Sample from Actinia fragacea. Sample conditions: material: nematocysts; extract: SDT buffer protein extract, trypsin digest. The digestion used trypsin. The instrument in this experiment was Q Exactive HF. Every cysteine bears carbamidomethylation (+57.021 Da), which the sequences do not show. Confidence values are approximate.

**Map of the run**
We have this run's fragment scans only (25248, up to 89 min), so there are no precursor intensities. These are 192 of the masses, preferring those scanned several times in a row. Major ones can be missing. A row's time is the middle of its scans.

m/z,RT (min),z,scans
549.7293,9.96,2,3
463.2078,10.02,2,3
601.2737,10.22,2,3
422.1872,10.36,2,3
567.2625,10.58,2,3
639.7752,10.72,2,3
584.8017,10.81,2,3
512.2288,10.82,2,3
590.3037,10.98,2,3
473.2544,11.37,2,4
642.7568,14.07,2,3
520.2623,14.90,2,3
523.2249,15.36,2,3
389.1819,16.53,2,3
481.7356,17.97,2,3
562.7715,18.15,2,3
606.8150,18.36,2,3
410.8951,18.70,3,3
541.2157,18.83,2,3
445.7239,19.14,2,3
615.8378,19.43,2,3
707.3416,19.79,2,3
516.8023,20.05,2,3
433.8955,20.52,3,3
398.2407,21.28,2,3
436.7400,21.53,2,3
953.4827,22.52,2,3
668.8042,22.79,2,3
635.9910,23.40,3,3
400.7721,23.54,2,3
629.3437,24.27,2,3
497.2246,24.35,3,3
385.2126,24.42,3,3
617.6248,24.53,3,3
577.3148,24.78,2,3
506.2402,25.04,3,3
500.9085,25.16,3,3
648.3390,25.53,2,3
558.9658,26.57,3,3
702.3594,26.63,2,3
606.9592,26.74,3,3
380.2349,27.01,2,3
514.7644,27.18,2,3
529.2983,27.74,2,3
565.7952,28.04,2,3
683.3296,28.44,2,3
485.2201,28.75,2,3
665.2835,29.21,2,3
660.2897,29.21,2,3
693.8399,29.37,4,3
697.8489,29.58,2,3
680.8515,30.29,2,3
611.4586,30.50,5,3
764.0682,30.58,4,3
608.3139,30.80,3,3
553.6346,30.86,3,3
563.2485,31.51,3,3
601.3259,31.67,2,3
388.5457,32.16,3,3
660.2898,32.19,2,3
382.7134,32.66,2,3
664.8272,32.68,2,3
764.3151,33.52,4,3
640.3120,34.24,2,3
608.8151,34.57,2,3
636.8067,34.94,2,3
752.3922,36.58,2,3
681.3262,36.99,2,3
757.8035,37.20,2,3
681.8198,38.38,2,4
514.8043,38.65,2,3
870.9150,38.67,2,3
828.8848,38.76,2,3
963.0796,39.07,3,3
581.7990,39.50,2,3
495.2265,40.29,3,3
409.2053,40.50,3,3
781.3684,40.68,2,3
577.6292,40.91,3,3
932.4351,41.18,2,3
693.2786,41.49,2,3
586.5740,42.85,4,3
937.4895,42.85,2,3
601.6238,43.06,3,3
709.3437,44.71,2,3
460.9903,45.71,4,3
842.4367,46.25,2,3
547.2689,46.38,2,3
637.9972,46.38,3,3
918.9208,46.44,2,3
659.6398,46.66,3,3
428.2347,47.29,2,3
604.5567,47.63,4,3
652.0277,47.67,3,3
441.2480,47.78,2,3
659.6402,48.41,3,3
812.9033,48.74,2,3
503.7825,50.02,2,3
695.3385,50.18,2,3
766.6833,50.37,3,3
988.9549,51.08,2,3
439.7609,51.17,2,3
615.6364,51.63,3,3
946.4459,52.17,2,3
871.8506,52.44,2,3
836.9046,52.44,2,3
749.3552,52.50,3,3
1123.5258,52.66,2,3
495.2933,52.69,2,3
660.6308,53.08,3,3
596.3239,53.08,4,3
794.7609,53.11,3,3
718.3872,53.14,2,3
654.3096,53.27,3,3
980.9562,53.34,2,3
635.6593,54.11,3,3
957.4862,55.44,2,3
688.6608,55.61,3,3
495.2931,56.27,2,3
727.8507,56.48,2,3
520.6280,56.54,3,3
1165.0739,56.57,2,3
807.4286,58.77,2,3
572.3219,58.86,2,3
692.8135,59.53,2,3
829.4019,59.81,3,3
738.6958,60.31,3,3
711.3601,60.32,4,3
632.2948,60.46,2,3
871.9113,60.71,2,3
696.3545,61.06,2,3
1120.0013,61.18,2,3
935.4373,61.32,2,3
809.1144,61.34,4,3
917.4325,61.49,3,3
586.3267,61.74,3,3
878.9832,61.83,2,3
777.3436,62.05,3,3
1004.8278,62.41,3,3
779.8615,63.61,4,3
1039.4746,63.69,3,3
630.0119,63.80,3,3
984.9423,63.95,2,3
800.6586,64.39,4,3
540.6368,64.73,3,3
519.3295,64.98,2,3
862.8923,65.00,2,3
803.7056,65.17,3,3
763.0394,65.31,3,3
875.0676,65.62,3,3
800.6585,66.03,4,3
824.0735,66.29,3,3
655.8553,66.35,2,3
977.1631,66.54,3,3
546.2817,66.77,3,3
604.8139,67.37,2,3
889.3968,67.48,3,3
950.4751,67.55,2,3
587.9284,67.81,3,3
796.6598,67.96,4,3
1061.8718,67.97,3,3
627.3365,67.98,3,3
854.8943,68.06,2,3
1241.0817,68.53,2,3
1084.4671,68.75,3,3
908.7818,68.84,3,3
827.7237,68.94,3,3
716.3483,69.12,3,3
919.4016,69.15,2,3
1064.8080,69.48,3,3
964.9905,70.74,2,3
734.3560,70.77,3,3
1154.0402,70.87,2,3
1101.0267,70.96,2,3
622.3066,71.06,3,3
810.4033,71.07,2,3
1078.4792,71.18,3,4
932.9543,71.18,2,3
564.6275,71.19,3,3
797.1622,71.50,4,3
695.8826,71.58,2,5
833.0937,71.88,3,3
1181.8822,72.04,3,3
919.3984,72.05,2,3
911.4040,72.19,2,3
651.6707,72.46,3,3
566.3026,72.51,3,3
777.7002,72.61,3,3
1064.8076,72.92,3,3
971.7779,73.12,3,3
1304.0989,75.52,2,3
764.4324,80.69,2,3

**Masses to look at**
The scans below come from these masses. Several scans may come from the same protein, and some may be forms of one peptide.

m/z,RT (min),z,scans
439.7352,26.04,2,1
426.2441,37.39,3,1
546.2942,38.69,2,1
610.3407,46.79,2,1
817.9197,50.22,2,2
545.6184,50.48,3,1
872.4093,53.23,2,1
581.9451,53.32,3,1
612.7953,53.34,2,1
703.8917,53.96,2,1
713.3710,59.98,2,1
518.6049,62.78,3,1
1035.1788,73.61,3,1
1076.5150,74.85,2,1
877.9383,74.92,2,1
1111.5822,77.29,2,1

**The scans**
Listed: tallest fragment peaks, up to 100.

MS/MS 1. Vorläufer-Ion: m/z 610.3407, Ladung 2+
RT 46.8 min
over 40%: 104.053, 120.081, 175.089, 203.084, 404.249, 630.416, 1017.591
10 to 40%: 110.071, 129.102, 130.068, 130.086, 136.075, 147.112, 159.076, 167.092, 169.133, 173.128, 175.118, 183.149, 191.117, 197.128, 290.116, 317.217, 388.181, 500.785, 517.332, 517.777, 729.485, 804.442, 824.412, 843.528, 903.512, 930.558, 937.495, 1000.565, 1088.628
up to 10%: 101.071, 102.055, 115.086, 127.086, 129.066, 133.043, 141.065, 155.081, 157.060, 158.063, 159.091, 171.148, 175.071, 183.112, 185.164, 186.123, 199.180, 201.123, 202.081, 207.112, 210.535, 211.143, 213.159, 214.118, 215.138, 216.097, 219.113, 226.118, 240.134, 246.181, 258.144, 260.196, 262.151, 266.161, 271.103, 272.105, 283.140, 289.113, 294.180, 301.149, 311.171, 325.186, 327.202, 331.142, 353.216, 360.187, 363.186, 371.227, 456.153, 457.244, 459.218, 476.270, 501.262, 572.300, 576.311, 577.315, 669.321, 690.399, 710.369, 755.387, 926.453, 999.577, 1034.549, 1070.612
Putative peptide: MASSNVLISGLK
Estimated probability: 0.99
Identified fragments: 104.053 M immonium, 129.102 y_1-H2O, 130.086 y_1-NH3, 141.065 internal AS-H2O, 147.112 y_1, 157.060 internal SS-H2O, 159.076 internal AS, 173.128 internal IS-CO, 175.071 internal SS, 175.089 a_2, 183.112 internal IS-H2O, 185.164 internal VL-CO, 186.123 internal NV-CO, 201.123 internal IS, 202.081 internal SN, 203.084 b_2, 213.159 internal VL, 214.118 internal NV, 240.134 internal ISG-H2O, 258.144 internal ISG, 260.196 y_2, 271.103 internal SSN-H2O, 272.105 b_3-H2O, 283.140 internal SNV-H2O, 289.113 internal SSN, 290.116 b_3, 301.149 internal SNV, 317.217 y_3, 327.202 internal NVL, 371.227 internal LISG, 388.181 internal SSNV, 404.249 y_4, 500.785 y_10-NH3++, 517.332 y_5, 630.416 y_6, 729.485 y_7, 843.528 y_8, 930.558 y_9, 999.577 y_10-H2O, 1000.565 y_10-NH3, 1017.591 y_10, 1070.612 y_11-H2O, 1088.628 y_11
Probably co-isolated: DAPLNTFVTDK, charge 2, m/z 610.81; its peaks: 363.186 y_3, 710.369 y_6, 824.412 y_7, 937.495 y_8, 1034.549 y_9

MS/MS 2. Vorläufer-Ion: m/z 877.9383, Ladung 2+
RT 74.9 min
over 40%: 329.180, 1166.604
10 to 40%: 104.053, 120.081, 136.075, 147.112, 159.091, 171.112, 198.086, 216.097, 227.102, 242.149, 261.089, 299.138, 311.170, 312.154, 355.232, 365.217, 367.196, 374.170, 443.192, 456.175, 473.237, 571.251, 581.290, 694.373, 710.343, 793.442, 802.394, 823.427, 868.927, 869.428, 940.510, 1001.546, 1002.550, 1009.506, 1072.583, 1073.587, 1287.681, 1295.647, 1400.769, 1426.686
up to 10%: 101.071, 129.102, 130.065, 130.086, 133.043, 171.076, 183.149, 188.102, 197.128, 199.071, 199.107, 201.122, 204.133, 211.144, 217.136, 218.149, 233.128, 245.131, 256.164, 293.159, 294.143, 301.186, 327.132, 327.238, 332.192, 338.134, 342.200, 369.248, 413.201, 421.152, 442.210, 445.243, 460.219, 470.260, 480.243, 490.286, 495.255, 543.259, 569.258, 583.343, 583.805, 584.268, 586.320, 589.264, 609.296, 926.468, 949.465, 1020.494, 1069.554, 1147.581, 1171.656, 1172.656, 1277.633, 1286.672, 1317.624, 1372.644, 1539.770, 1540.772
Putative peptide: QSLMEPEFVITDFAK
Estimated probability: 0.99
Identified fragments: 101.071 a_1, 104.053 M immonium, 120.081 F immonium, 129.102 y_1-H2O, 130.086 y_1-NH3, 147.112 y_1, 188.102 a_2, 198.086 b_2-H2O, 199.071 b_2-NH3, 199.107 internal EP-CO, 201.122 y_2-NH3, 216.097 b_2, 217.136 internal LM-CO, 218.149 y_2, 227.102 internal EP, 245.131 internal LM, 261.089 internal ME, 301.186 a_3, 311.170 b_3-H2O, 312.154 b_3-NH3, 329.180 b_3, 365.217 y_3, 374.170 internal LME, 442.210 b_4-H2O, 443.192 b_4-NH3, 460.219 b_4, 473.237 internal PEFV, 480.243 y_4, 571.251 b_5-H2O, 581.290 y_5, 583.805 y_10++, 586.320 internal PEFVI, 589.264 b_5, 694.373 y_6, 793.442 y_7, 868.927 parent-H2O++, 869.428 parent-NH3++, 940.510 y_8, 1069.554 y_9, 1166.604 y_10, 1277.633 y_11-H2O, 1295.647 y_11, 1372.644 b_12-H2O, 1426.686 y_12, 1539.770 y_13, 1540.772 y_13 isotope
Probably co-isolated: VAALLDVAPLSDVTEIK, charge 2, m/z 877.50; its peaks: 171.112 b_2, 242.149 b_3, 355.232 b_4, 490.286 y_4, 583.343 b_6, 1001.546 y_9, 1072.583 y_10, 1171.656 y_11, 1286.672 y_12

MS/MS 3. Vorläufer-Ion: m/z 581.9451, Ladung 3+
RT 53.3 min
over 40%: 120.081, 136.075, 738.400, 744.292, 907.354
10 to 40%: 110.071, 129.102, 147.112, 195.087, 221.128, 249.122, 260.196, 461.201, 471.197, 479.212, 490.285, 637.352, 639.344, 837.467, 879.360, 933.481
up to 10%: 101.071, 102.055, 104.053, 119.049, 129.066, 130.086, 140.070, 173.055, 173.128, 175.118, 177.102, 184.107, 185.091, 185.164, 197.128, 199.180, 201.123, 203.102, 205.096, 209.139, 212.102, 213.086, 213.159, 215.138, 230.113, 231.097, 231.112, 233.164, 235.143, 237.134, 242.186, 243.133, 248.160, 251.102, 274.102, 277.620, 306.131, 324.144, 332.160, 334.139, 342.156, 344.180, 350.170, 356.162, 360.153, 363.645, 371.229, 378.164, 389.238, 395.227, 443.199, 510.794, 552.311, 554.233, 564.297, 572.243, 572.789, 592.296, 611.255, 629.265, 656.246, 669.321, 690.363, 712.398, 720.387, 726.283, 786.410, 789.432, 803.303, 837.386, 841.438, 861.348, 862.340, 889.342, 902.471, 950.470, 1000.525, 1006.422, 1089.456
Putative peptide: HGFETGDYVTFTEIK
Estimated probability: 0.99
Identified fragments: 102.055 E immonium, 110.071 H immonium, 120.081 F immonium, 129.102 y_1-H2O, 130.086 y_1-NH3, 136.075 Y immonium, 147.112 y_1, 173.055 internal GD, 173.128 internal VT-CO, 177.102 internal GF-CO, 195.087 b_2, 201.123 internal VT, 203.102 internal ET-CO, 205.096 internal GF, 213.086 internal ET-H2O, 215.138 internal EI-CO, 221.128 internal TF-CO, 231.097 internal ET, 231.112 internal TF-H2O, 237.134 y_4-NH3++, 242.186 y_2-H2O, 243.133 internal EI, 249.122 internal TF, 260.196 y_2, 274.102 internal TGD, 277.620 b_5-H2O++, 306.131 b_6-H2O++, 324.144 b_3-H2O, 332.160 internal TFT-H2O, 334.139 internal GFE, 342.156 b_3, 344.180 internal TEI, 350.170 internal TFT, 360.153 internal FET-H2O, 363.645 b_7-H2O++, 371.229 y_3-H2O, 378.164 internal FET, 389.238 y_3, 443.199 a_4, 471.197 b_4, 479.212 internal DYVT, 490.285 y_4, 554.233 b_10++, 572.243 b_5, 611.255 b_6-H2O, 629.265 b_6, 637.352 y_5, 720.387 y_6-H2O, 726.283 b_7-H2O, 738.400 y_6, 744.292 b_7, 837.467 y_7, 879.360 a_8, 889.342 b_8-H2O, 907.354 b_8, 1000.525 y_8, 1006.422 b_9, 1089.456 b_10-H2O

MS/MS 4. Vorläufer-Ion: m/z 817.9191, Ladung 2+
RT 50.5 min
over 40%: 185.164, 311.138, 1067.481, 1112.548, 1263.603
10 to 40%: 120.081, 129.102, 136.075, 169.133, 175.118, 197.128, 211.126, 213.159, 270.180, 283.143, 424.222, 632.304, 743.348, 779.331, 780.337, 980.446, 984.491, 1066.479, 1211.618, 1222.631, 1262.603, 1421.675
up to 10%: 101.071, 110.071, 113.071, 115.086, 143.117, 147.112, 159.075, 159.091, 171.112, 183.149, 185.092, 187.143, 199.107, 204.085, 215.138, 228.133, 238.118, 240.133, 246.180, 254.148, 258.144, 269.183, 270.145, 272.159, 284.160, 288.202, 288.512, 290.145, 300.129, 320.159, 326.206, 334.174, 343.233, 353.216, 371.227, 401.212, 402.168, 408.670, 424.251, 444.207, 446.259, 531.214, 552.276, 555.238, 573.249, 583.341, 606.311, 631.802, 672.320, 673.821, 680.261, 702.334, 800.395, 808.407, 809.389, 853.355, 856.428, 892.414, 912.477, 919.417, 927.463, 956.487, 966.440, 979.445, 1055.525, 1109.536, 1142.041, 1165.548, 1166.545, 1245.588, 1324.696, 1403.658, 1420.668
Putative peptide: YFIVGAGAIGCEHLK
Estimated probability: 0.99
Identified fragments: 110.071 H immonium, 120.081 F immonium, 129.102 y_1-H2O, 136.075 Y immonium, 147.112 y_1, 228.133 internal VGA, 270.180 internal IVG, 283.143 a_2, 311.138 b_2, 424.222 b_3, 606.311 y_12++, 743.348 y_6, 856.428 y_7, 927.463 y_8, 984.491 y_9, 1055.525 y_10, 1109.536 b_11, 1112.548 y_11, 1211.618 y_12, 1324.696 y_13

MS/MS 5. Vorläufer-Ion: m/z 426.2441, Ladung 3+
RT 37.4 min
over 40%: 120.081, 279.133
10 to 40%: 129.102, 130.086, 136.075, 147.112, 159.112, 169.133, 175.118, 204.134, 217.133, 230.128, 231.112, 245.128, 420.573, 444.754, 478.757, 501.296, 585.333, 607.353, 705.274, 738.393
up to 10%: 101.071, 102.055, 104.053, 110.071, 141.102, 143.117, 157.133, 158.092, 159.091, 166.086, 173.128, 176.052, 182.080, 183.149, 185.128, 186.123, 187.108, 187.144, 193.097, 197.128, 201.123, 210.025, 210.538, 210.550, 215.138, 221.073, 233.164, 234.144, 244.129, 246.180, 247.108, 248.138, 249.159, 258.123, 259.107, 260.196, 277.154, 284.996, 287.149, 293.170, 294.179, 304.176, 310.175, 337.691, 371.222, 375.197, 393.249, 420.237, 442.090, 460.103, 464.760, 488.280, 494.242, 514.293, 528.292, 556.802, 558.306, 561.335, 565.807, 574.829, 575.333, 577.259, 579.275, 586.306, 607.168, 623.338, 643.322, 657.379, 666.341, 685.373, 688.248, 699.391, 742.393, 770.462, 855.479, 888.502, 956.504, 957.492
Putative peptide: QFLFRPANVGK
Estimated probability: 0.99
Identified fragments: 101.071 a_1, 120.081 F immonium, 129.102 y_1-H2O, 130.086 y_1-NH3, 147.112 y_1, 186.123 y_2-H2O, 187.108 y_2-NH3, 204.134 y_2, 248.138 a_2, 258.123 b_2-H2O, 259.107 b_2-NH3, 293.170 y_6++, 337.691 b_5-H2O++, 371.222 y_7++, 420.237 parent-H2O+++, 420.573 parent-H2O+++ isotope, 444.754 y_8++, 478.757 b_8-H2O++, 488.280 y_5, 501.296 y_9++, 528.292 b_9-H2O++, 556.802 b_10-H2O++, 565.807 b_10++, 574.829 y_10++, 575.333 y_10++ isotope, 585.333 y_6, 888.502 y_8, 956.504 b_8-H2O, 957.492 b_8-NH3

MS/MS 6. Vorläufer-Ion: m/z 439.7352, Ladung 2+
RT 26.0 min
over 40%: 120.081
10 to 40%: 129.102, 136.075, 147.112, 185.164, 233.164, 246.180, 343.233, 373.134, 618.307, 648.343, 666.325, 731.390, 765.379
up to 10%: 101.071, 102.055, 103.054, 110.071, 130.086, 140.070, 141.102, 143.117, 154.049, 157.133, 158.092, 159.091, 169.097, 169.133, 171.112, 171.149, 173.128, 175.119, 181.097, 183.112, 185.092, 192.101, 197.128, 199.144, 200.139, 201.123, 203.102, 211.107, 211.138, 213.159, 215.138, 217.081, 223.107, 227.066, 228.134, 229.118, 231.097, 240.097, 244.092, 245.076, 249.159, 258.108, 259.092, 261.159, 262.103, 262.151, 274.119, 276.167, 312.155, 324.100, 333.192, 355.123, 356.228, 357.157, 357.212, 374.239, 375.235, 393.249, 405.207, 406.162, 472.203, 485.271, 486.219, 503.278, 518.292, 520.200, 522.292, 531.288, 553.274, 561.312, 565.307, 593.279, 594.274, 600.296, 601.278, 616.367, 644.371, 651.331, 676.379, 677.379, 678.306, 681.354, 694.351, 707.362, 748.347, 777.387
Putative peptide: LFDEQVK
Estimated probability: 0.90
Not ruled out: FLDEQVK - 0.05
Identified fragments (top candidate): 101.071 Q immonium, 102.055 E immonium, 120.081 F immonium, 129.102 y_1-H2O, 130.086 y_1-NH3, 147.112 y_1, 200.139 internal QV-CO, 217.081 internal DE-CO, 227.066 internal DE-H2O, 228.134 internal QV, 233.164 a_2, 240.097 internal EQ-H2O, 245.076 internal DE, 246.180 y_2, 258.108 internal EQ, 261.159 b_2, 355.123 internal DEQ-H2O, 356.228 y_3-H2O, 357.212 y_3-NH3, 373.134 internal DEQ, 374.239 y_3, 472.203 internal DEQV, 485.271 y_4-H2O, 503.278 y_4, 520.200 internal FDEQ, 600.296 y_5-H2O, 601.278 y_5-NH3, 618.307 y_5, 748.347 y_6-NH3, 765.379 y_6

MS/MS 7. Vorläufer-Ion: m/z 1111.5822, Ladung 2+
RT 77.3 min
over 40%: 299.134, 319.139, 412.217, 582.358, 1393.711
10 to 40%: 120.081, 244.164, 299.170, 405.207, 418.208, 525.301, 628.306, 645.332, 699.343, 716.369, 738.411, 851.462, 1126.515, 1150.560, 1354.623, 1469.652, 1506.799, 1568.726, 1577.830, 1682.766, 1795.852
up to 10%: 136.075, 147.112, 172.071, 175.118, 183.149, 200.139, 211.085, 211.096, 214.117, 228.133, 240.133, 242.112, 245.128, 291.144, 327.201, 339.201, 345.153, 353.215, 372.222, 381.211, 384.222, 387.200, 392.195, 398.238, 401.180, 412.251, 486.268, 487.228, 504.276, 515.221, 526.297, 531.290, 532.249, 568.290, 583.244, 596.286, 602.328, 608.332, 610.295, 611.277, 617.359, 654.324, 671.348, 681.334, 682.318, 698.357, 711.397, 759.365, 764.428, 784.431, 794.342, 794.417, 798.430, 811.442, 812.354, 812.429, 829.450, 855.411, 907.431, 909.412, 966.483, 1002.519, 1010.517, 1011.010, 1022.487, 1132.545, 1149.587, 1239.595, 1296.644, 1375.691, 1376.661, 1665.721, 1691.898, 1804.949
Putative peptide: NGFVNLALPFFGFSEPIGAPK
Estimated probability: 0.99
Identified fragments: 120.081 F immonium, 147.112 y_1, 172.071 b_2, 200.139 internal NL-CO, 214.117 internal VN, 228.133 internal NL, 244.164 y_2, 245.128 internal PF, 291.144 a_3, 299.170 internal NLA, 319.139 b_3, 327.201 internal VNL, 339.201 internal PIGA, 372.222 y_4, 392.195 internal PFF, 398.238 internal VNLA, 401.180 b_4-NH3, 412.251 internal NLAL, 418.208 b_4, 515.221 b_5-NH3, 532.249 b_5, 582.358 y_6, 596.286 internal PFFGF, 628.306 b_6-NH3, 645.332 b_6, 698.357 b_7-H2O, 699.343 b_7-NH3, 711.397 y_7, 716.369 b_7, 798.430 y_8, 811.442 b_8-H2O, 812.429 b_8-NH3, 829.450 b_8, 1002.519 y_10, 1149.587 y_11, 1375.691 y_13-H2O, 1393.711 y_13, 1506.799 y_14, 1577.830 y_15, 1804.949 y_17

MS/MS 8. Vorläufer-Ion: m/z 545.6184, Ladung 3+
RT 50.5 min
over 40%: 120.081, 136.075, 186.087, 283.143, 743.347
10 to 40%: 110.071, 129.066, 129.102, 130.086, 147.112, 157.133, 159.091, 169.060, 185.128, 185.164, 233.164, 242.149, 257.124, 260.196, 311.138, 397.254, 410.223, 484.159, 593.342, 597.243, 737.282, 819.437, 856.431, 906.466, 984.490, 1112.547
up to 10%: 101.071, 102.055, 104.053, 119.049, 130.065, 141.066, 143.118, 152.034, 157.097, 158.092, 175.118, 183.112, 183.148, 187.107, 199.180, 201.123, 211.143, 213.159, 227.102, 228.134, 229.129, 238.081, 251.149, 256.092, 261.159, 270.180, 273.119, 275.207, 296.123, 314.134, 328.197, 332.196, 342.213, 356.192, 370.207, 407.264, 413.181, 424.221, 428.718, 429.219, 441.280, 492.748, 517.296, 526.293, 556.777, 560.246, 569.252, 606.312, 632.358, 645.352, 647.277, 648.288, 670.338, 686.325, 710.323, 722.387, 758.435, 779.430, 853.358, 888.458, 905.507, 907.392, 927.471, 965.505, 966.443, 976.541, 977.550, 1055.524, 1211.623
The same neutral mass as scan 4, at another charge and at about the same time. Recurring here: that scan's y_6, y_7, y_8, y_9, y_10, y_11, y_12 and y_12++.
Putative peptide: YFIVGAGAIGCEHLK
Estimated probability: 0.99
Identified fragments: 101.071 internal GA-CO, 102.055 E immonium, 110.071 H immonium, 120.081 F immonium, 129.066 internal GA, 129.102 y_1-H2O, 130.086 y_1-NH3, 136.075 Y immonium, 147.112 y_1, 157.097 internal VG, 185.164 internal IV-CO, 186.087 internal GAG, 213.159 internal IV, 228.134 internal VGA, 233.164 internal FI-CO, 242.149 internal GAI, 251.149 internal HL, 257.124 internal GAGA, 260.196 y_2, 261.159 internal FI, 270.180 internal IVG, 283.143 a_2, 311.138 b_2, 397.254 y_3, 424.221 b_3, 428.718 y_7++, 429.219 y_7++ isotope, 484.159 internal GCEH, 492.748 y_9++, 526.293 y_4, 556.777 y_11++, 606.312 y_12++, 686.325 y_5, 743.347 y_6, 856.431 y_7, 927.471 y_8, 984.490 y_9, 1055.524 y_10, 1112.547 y_11, 1211.623 y_12
Probably co-isolated: IAFLQEQLK, charge 2, m/z 545.32; its peaks: 185.128 b_2, 332.196 b_3, 517.296 y_4, 645.352 y_5, 758.435 y_6, 905.507 y_7, 976.541 y_8

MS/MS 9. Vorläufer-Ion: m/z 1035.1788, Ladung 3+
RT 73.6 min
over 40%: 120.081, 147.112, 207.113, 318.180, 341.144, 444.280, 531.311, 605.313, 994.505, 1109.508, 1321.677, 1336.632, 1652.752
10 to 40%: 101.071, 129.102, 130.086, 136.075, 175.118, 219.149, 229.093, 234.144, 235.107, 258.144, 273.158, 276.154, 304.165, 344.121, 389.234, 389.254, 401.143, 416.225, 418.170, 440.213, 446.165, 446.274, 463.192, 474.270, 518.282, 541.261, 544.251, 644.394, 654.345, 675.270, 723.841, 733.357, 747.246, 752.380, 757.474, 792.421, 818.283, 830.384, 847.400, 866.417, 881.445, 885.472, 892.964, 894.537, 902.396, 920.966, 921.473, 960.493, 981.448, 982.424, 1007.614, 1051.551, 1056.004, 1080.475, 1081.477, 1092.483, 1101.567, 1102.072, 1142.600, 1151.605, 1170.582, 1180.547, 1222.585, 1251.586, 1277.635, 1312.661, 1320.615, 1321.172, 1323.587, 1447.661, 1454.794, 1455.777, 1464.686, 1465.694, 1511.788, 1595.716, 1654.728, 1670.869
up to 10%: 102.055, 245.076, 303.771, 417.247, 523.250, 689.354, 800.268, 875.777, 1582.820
Putative peptide: SFGGNPDQVTLFGNSAGGSSTDLHILSPLSK
Estimated probability: 0.99
Identified fragments: 101.071 Q immonium, 120.081 F immonium, 129.102 y_1-H2O, 130.086 y_1-NH3, 147.112 y_1, 207.113 a_2, 229.093 internal GGN, 234.144 y_2, 235.107 b_2, 318.180 internal LFG, 341.144 internal PDQ, 440.213 internal PDQV, 444.280 y_4, 446.165 b_5-NH3, 463.192 b_5, 531.311 y_5, 541.261 internal PDQVT, 644.394 y_6, 654.345 internal PDQVTL, 675.270 b_7, 757.474 y_7, 894.537 y_8, 902.396 b_9, 920.966 y_19++, 921.473 y_19++ isotope, 994.505 y_20++, 1007.614 y_9, 1101.567 y_22++, 1102.072 y_22++ isotope, 1142.600 y_23-NH3++, 1312.661 y_26-NH3++, 1320.615 b_13, 1321.172 y_26++, 1321.677 y_26++ isotope, 1511.788 y_15, 1582.820 y_16

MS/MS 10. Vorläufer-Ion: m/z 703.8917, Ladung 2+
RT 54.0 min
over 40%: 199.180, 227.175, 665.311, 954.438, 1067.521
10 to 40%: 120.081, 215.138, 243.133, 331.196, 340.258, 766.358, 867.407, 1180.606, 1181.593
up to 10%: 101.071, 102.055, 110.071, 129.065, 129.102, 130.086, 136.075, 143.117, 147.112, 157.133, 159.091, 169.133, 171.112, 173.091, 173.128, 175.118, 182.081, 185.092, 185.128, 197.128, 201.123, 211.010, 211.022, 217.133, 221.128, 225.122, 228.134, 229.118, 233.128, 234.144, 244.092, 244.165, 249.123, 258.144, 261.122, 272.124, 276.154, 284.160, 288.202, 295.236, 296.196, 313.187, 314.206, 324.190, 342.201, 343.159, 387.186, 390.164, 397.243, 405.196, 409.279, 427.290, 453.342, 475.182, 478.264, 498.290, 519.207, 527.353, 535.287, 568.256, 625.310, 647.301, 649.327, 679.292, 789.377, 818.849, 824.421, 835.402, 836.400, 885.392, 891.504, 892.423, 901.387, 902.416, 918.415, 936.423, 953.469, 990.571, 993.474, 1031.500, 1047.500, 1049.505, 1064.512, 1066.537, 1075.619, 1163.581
Putative peptide: LLIISTTPYEEK
Estimated probability: 0.99
Identified fragments: 102.055 E immonium, 129.102 y_1-H2O, 130.086 y_1-NH3, 136.075 Y immonium, 147.112 y_1, 173.128 internal IS-CO, 199.180 a_2, 201.123 internal IS, 227.175 b_2, 233.128 internal PY-CO, 258.144 y_2-H2O, 261.122 internal PY, 276.154 y_2, 296.196 internal IIS-H2O, 314.206 internal IIS, 340.258 b_3, 387.186 y_3-H2O, 390.164 internal PYE, 405.196 y_3, 427.290 internal LIIS, 453.342 b_4, 519.207 internal PYEE, 568.256 y_4, 647.301 y_5-H2O, 665.311 y_5, 766.358 y_6, 867.407 y_7, 936.423 y_8-H2O, 954.438 y_8, 1049.505 y_9-H2O, 1067.521 y_9, 1163.581 y_10-NH3, 1180.606 y_10
Probably co-isolated: ALGADVRPVPVVPFDDQMNYNHQAR, charge 4, m/z 703.10; its peaks: 175.118 y_1, 185.128 b_2, 313.187 b_4, 625.310 y_5, 902.416 y_7, 1075.619 b_11

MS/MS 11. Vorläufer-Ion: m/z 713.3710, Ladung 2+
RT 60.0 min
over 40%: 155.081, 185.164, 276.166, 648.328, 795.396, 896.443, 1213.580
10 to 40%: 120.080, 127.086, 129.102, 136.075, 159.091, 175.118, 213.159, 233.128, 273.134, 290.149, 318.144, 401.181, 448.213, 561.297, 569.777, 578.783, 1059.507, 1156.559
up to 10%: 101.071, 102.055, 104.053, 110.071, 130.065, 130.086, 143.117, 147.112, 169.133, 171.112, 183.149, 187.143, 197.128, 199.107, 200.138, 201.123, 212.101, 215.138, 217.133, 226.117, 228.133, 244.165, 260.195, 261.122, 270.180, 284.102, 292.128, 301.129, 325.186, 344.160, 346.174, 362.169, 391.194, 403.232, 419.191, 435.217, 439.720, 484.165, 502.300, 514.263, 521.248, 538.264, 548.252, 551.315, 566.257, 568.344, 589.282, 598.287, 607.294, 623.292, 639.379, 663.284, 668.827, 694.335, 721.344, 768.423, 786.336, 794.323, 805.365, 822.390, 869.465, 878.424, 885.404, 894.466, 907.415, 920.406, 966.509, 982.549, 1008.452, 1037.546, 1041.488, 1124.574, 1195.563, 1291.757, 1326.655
Putative peptide: VLGPYTFSIGDTR
Estimated probability: 0.99
Identified fragments: 120.080 F immonium, 127.086 internal GP-CO, 136.075 Y immonium, 155.081 internal GP, 175.118 y_1, 185.164 a_2, 201.123 internal SI, 213.159 b_2, 233.128 internal PY-CO, 261.122 internal PY, 270.180 b_3, 276.166 y_2, 318.144 internal GPY, 344.160 internal PYT-H2O, 362.169 internal PYT, 391.194 y_3, 419.191 internal GPYT, 439.720 y_8-H2O++, 448.213 y_4, 521.248 y_9-H2O++, 561.297 y_5, 569.777 y_10-H2O++, 578.783 y_10++, 598.287 y_11-H2O++, 607.294 y_11++, 648.328 y_6, 795.396 y_7, 896.443 y_8, 1041.488 y_9-H2O, 1059.507 y_9, 1156.559 y_10, 1195.563 y_11-H2O, 1213.580 y_11, 1326.655 y_12
Probably co-isolated: AVAHDEYVPFTIMDNQMR, charge 3, m/z 713.00; its peaks: 171.112 b_2, 663.284 y_5, 786.336 b_7, 794.323 y_6, 885.404 b_8, 907.415 y_7, 1008.452 y_8

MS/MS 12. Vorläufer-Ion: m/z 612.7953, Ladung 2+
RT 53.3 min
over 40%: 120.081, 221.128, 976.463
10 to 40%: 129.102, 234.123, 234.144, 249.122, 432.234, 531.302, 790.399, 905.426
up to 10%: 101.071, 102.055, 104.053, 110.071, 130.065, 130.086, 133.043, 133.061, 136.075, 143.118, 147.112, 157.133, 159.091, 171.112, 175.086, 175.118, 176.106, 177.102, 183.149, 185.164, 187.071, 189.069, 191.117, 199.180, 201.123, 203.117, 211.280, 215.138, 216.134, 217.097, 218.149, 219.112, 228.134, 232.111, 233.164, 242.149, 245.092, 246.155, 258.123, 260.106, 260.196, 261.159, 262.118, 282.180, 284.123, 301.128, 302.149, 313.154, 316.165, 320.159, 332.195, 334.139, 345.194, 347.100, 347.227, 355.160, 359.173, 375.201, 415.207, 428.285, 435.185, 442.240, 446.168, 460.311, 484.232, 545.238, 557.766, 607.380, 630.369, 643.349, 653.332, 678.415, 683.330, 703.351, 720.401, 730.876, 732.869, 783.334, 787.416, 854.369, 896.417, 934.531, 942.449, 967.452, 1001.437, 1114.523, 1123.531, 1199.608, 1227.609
Putative peptide: TFADCVVWAR
Estimated probability: 0.99
Identified fragments: 120.081 F immonium, 133.043 C(cam) immonium, 159.091 W immonium, 175.118 y_1, 187.071 internal AD, 191.117 internal FA-CO, 219.112 internal FA, 221.128 a_2, 232.111 internal CV-CO, 246.155 y_2, 249.122 b_2, 258.123 internal WA, 260.106 internal CV, 302.149 b_3-H2O, 320.159 b_3, 334.139 internal FAD, 347.100 internal ADC, 359.173 internal CVV, 415.207 y_3-NH3, 432.234 y_3, 435.185 b_4, 446.168 internal ADCV, 531.302 y_4, 630.369 y_5, 790.399 y_6, 905.426 y_7, 976.463 y_8, 1123.531 y_9

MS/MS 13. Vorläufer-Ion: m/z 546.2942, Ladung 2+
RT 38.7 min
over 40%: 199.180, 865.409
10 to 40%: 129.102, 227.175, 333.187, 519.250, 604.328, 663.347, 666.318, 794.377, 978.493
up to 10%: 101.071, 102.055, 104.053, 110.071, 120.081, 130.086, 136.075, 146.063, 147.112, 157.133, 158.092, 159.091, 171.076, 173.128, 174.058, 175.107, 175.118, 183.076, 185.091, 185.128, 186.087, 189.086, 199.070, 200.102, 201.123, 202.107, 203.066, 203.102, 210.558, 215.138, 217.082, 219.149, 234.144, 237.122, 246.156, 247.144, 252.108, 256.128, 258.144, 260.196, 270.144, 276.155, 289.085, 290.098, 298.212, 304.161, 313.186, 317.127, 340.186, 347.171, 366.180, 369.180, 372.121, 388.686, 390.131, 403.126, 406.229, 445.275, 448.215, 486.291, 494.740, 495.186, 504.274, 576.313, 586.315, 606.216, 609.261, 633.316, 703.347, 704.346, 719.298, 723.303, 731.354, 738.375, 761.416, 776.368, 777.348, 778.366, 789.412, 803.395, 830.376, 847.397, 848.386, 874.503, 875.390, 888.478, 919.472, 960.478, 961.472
Putative peptide: LLAQFADSAR
Estimated probability: 0.99
Identified fragments: 101.071 Q immonium, 120.081 F immonium, 157.133 internal LA-CO, 158.092 y_1-NH3, 175.118 y_1, 185.128 internal LA, 199.180 a_2, 200.102 internal AQ, 203.066 internal DS, 227.175 b_2, 246.156 y_2, 298.212 b_3, 313.186 internal LAQ, 333.187 y_3, 347.171 internal AQF, 388.686 y_7-H2O++, 448.215 y_4, 519.250 y_5, 666.318 y_6, 776.368 y_7-H2O, 777.348 y_7-NH3, 794.377 y_7, 847.397 y_8-H2O, 848.386 y_8-NH3, 865.409 y_8, 960.478 y_9-H2O, 961.472 y_9-NH3, 978.493 y_9

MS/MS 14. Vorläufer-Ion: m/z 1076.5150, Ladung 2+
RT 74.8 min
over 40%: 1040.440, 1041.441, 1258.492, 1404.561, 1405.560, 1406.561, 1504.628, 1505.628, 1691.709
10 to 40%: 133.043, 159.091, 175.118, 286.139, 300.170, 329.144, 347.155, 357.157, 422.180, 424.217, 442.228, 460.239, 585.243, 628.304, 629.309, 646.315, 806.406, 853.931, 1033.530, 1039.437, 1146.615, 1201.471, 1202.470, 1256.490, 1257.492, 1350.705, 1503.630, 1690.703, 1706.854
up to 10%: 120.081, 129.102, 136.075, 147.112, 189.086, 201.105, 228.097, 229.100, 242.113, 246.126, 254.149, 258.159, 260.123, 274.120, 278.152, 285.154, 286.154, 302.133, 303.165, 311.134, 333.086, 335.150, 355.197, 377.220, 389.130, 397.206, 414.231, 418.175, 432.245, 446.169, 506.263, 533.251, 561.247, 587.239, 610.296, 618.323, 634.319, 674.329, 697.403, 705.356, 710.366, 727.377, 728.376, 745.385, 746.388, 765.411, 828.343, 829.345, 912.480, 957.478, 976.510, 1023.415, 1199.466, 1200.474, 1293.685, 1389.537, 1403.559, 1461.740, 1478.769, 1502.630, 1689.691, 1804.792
Putative peptide: GDLCPMQGFIGGITAQEVMK
Estimated probability: 0.99
Identified fragments: 120.081 F immonium, 129.102 y_1-H2O, 133.043 C(cam) immonium, 147.112 y_1, 278.152 y_2, 286.139 b_3, 377.220 y_3, 418.175 a_4, 446.169 b_4, 506.263 y_4, 634.319 y_5, 705.356 y_6, 806.406 y_7, 853.931 y_16++, 976.510 y_9, 1033.530 y_10, 1146.615 y_11, 1293.685 y_12, 1350.705 y_13, 1461.740 y_14-NH3, 1478.769 y_14, 1706.854 y_16

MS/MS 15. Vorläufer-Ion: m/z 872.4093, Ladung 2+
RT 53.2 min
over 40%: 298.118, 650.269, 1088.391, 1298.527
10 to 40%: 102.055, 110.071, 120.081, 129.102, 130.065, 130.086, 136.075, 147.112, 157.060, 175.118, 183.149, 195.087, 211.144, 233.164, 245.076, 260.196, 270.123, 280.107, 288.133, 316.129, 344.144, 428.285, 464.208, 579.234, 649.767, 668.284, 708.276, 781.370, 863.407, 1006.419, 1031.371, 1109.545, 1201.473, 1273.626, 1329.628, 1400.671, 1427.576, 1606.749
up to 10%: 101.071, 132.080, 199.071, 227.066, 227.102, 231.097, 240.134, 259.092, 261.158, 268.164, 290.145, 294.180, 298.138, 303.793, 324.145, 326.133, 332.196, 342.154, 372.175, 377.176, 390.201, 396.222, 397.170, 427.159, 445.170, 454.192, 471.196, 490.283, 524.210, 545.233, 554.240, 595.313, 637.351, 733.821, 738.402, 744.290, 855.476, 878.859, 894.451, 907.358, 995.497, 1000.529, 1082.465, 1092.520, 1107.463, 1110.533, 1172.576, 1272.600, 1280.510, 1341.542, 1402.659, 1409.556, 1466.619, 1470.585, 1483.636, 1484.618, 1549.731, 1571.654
The same neutral mass as scan 3, at another charge and at about the same time. The peaks in common include that scan's b_9, b_10++, y_1, y_2, y_4, y_5, y_6 and y_8.
Putative peptide: HGFETGDYVTFTEIK
Estimated probability: 0.90
Identified fragments: 102.055 E immonium, 110.071 H immonium, 120.081 F immonium, 129.102 y_1-H2O, 130.086 y_1-NH3, 136.075 Y immonium, 147.112 y_1, 195.087 b_2, 260.196 y_2, 324.145 b_3-H2O, 342.154 b_3, 445.170 b_8-H2O++, 471.196 b_4, 490.283 y_4, 545.233 b_10-H2O++, 554.240 b_10++, 637.351 y_5, 733.821 b_13-H2O++, 738.402 y_6, 744.290 b_7, 863.407 parent-H2O++, 907.358 b_8, 1000.529 y_8, 1006.419 b_9, 1107.463 b_10, 1172.576 y_10, 1273.626 y_11, 1402.659 y_12, 1466.619 b_13-H2O, 1484.618 b_13, 1549.731 y_13, 1606.749 y_14
Probably co-isolated: EWEPLGCYEDSSDR, charge 2, m/z 871.85; its peaks: 175.118 y_1, 290.145 y_2, 316.129 b_2, 377.176 y_3, 464.208 y_4, 579.234 y_5, 708.276 y_6, 1031.371 y_8, 1088.391 y_9, 1201.473 y_10, 1298.527 y_11, 1427.576 y_12

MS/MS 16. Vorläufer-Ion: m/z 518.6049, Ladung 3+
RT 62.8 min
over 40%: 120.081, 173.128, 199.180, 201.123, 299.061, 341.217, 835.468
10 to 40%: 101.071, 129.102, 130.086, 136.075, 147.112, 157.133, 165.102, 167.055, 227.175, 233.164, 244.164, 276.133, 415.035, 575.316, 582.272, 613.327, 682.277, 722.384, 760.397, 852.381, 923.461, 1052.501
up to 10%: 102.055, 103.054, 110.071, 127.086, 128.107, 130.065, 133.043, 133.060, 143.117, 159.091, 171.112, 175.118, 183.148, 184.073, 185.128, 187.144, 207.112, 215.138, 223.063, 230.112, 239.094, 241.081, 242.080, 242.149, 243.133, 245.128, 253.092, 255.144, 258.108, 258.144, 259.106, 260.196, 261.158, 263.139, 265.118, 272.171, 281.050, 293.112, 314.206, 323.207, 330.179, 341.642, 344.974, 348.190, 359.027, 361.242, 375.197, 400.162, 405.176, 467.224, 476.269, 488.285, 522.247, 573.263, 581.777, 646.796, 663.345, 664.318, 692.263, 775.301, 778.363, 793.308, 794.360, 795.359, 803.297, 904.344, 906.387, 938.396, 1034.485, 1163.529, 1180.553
Putative peptide: LLFQEYFHDTIK
Estimated probability: 0.99
Identified fragments: 101.071 Q immonium, 102.055 E immonium, 110.071 H immonium, 120.081 F immonium, 129.102 y_1-H2O, 130.086 y_1-NH3, 136.075 Y immonium, 147.112 y_1, 199.180 a_2, 227.175 b_2, 260.196 y_2, 361.242 y_3, 400.162 internal FHD, 405.176 internal FQE, 467.224 internal HDTI, 476.269 y_4, 581.777 y_9-H2O++, 582.272 y_9-NH3++, 613.327 y_5, 664.318 y_10++, 760.397 y_6, 923.461 y_7, 1034.485 y_8-H2O, 1052.501 y_8, 1163.529 y_9-NH3, 1180.553 y_9

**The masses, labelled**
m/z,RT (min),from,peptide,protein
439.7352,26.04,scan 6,LFDEQVK,-
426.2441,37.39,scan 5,QFLFRPANVGK,E1 ubiquitin-activating enzyme (A0A6P8HP33)
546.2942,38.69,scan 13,LLAQFADSAR,E1 ubiquitin-activating enzyme (A0A6P8HP33)
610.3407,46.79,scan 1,MASSNVLISGLK,E1 ubiquitin-activating enzyme (A0A6P8HP33)
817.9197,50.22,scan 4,YFIVGAGAIGCEHLK,E1 ubiquitin-activating enzyme (A0A6P8HP33)
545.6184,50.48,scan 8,YFIVGAGAIGCEHLK,E1 ubiquitin-activating enzyme (A0A6P8HP33)
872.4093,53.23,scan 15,HGFETGDYVTFTEIK,E1 ubiquitin-activating enzyme (A0A6P8HP33)
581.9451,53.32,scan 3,HGFETGDYVTFTEIK,E1 ubiquitin-activating enzyme (A0A6P8HP33)
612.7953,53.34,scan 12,TFADCVVWAR,E1 ubiquitin-activating enzyme (A0A6P8HP33)
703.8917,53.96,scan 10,LLIISTTPYEEK,RuvB-like helicase (A0A6P8H128)
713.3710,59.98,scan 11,VLGPYTFSIGDTR,E1 ubiquitin-activating enzyme (A0A6P8HP33)
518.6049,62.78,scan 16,LLFQEYFHDTIK,E1 ubiquitin-activating enzyme (A0A6P8HP33)
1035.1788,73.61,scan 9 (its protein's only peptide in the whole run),SFGGNPDQVTLFGNSAGGSSTDLHILSPLSK,Carboxylic ester hydrolase (A0A6P8HQJ5) (rests on one peptide)
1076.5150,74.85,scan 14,GDLCPMQGFIGGITAQEVMK,E1 ubiquitin-activating enzyme (A0A6P8HP33)
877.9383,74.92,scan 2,QSLMEPEFVITDFAK,E1 ubiquitin-activating enzyme (A0A6P8HP33)
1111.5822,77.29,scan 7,NGFVNLALPFFGFSEPIGAPK,E1 ubiquitin-activating enzyme (A0A6P8HP33)

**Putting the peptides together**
- Scans 1, 2, 3, 4, 5, 7, 8, 11, 12, 13, 14, 15 and 16: 11 peptides of E1 ubiquitin-activating enzyme (LOC116294644, A0A6P8HP33, Actinia tenebrosa). These scans cover residues 76-87, 246-260, 275-287, 314-328, 386-415, 474-488, 519-529, 705-726 and 927-947 of its 1063 residues.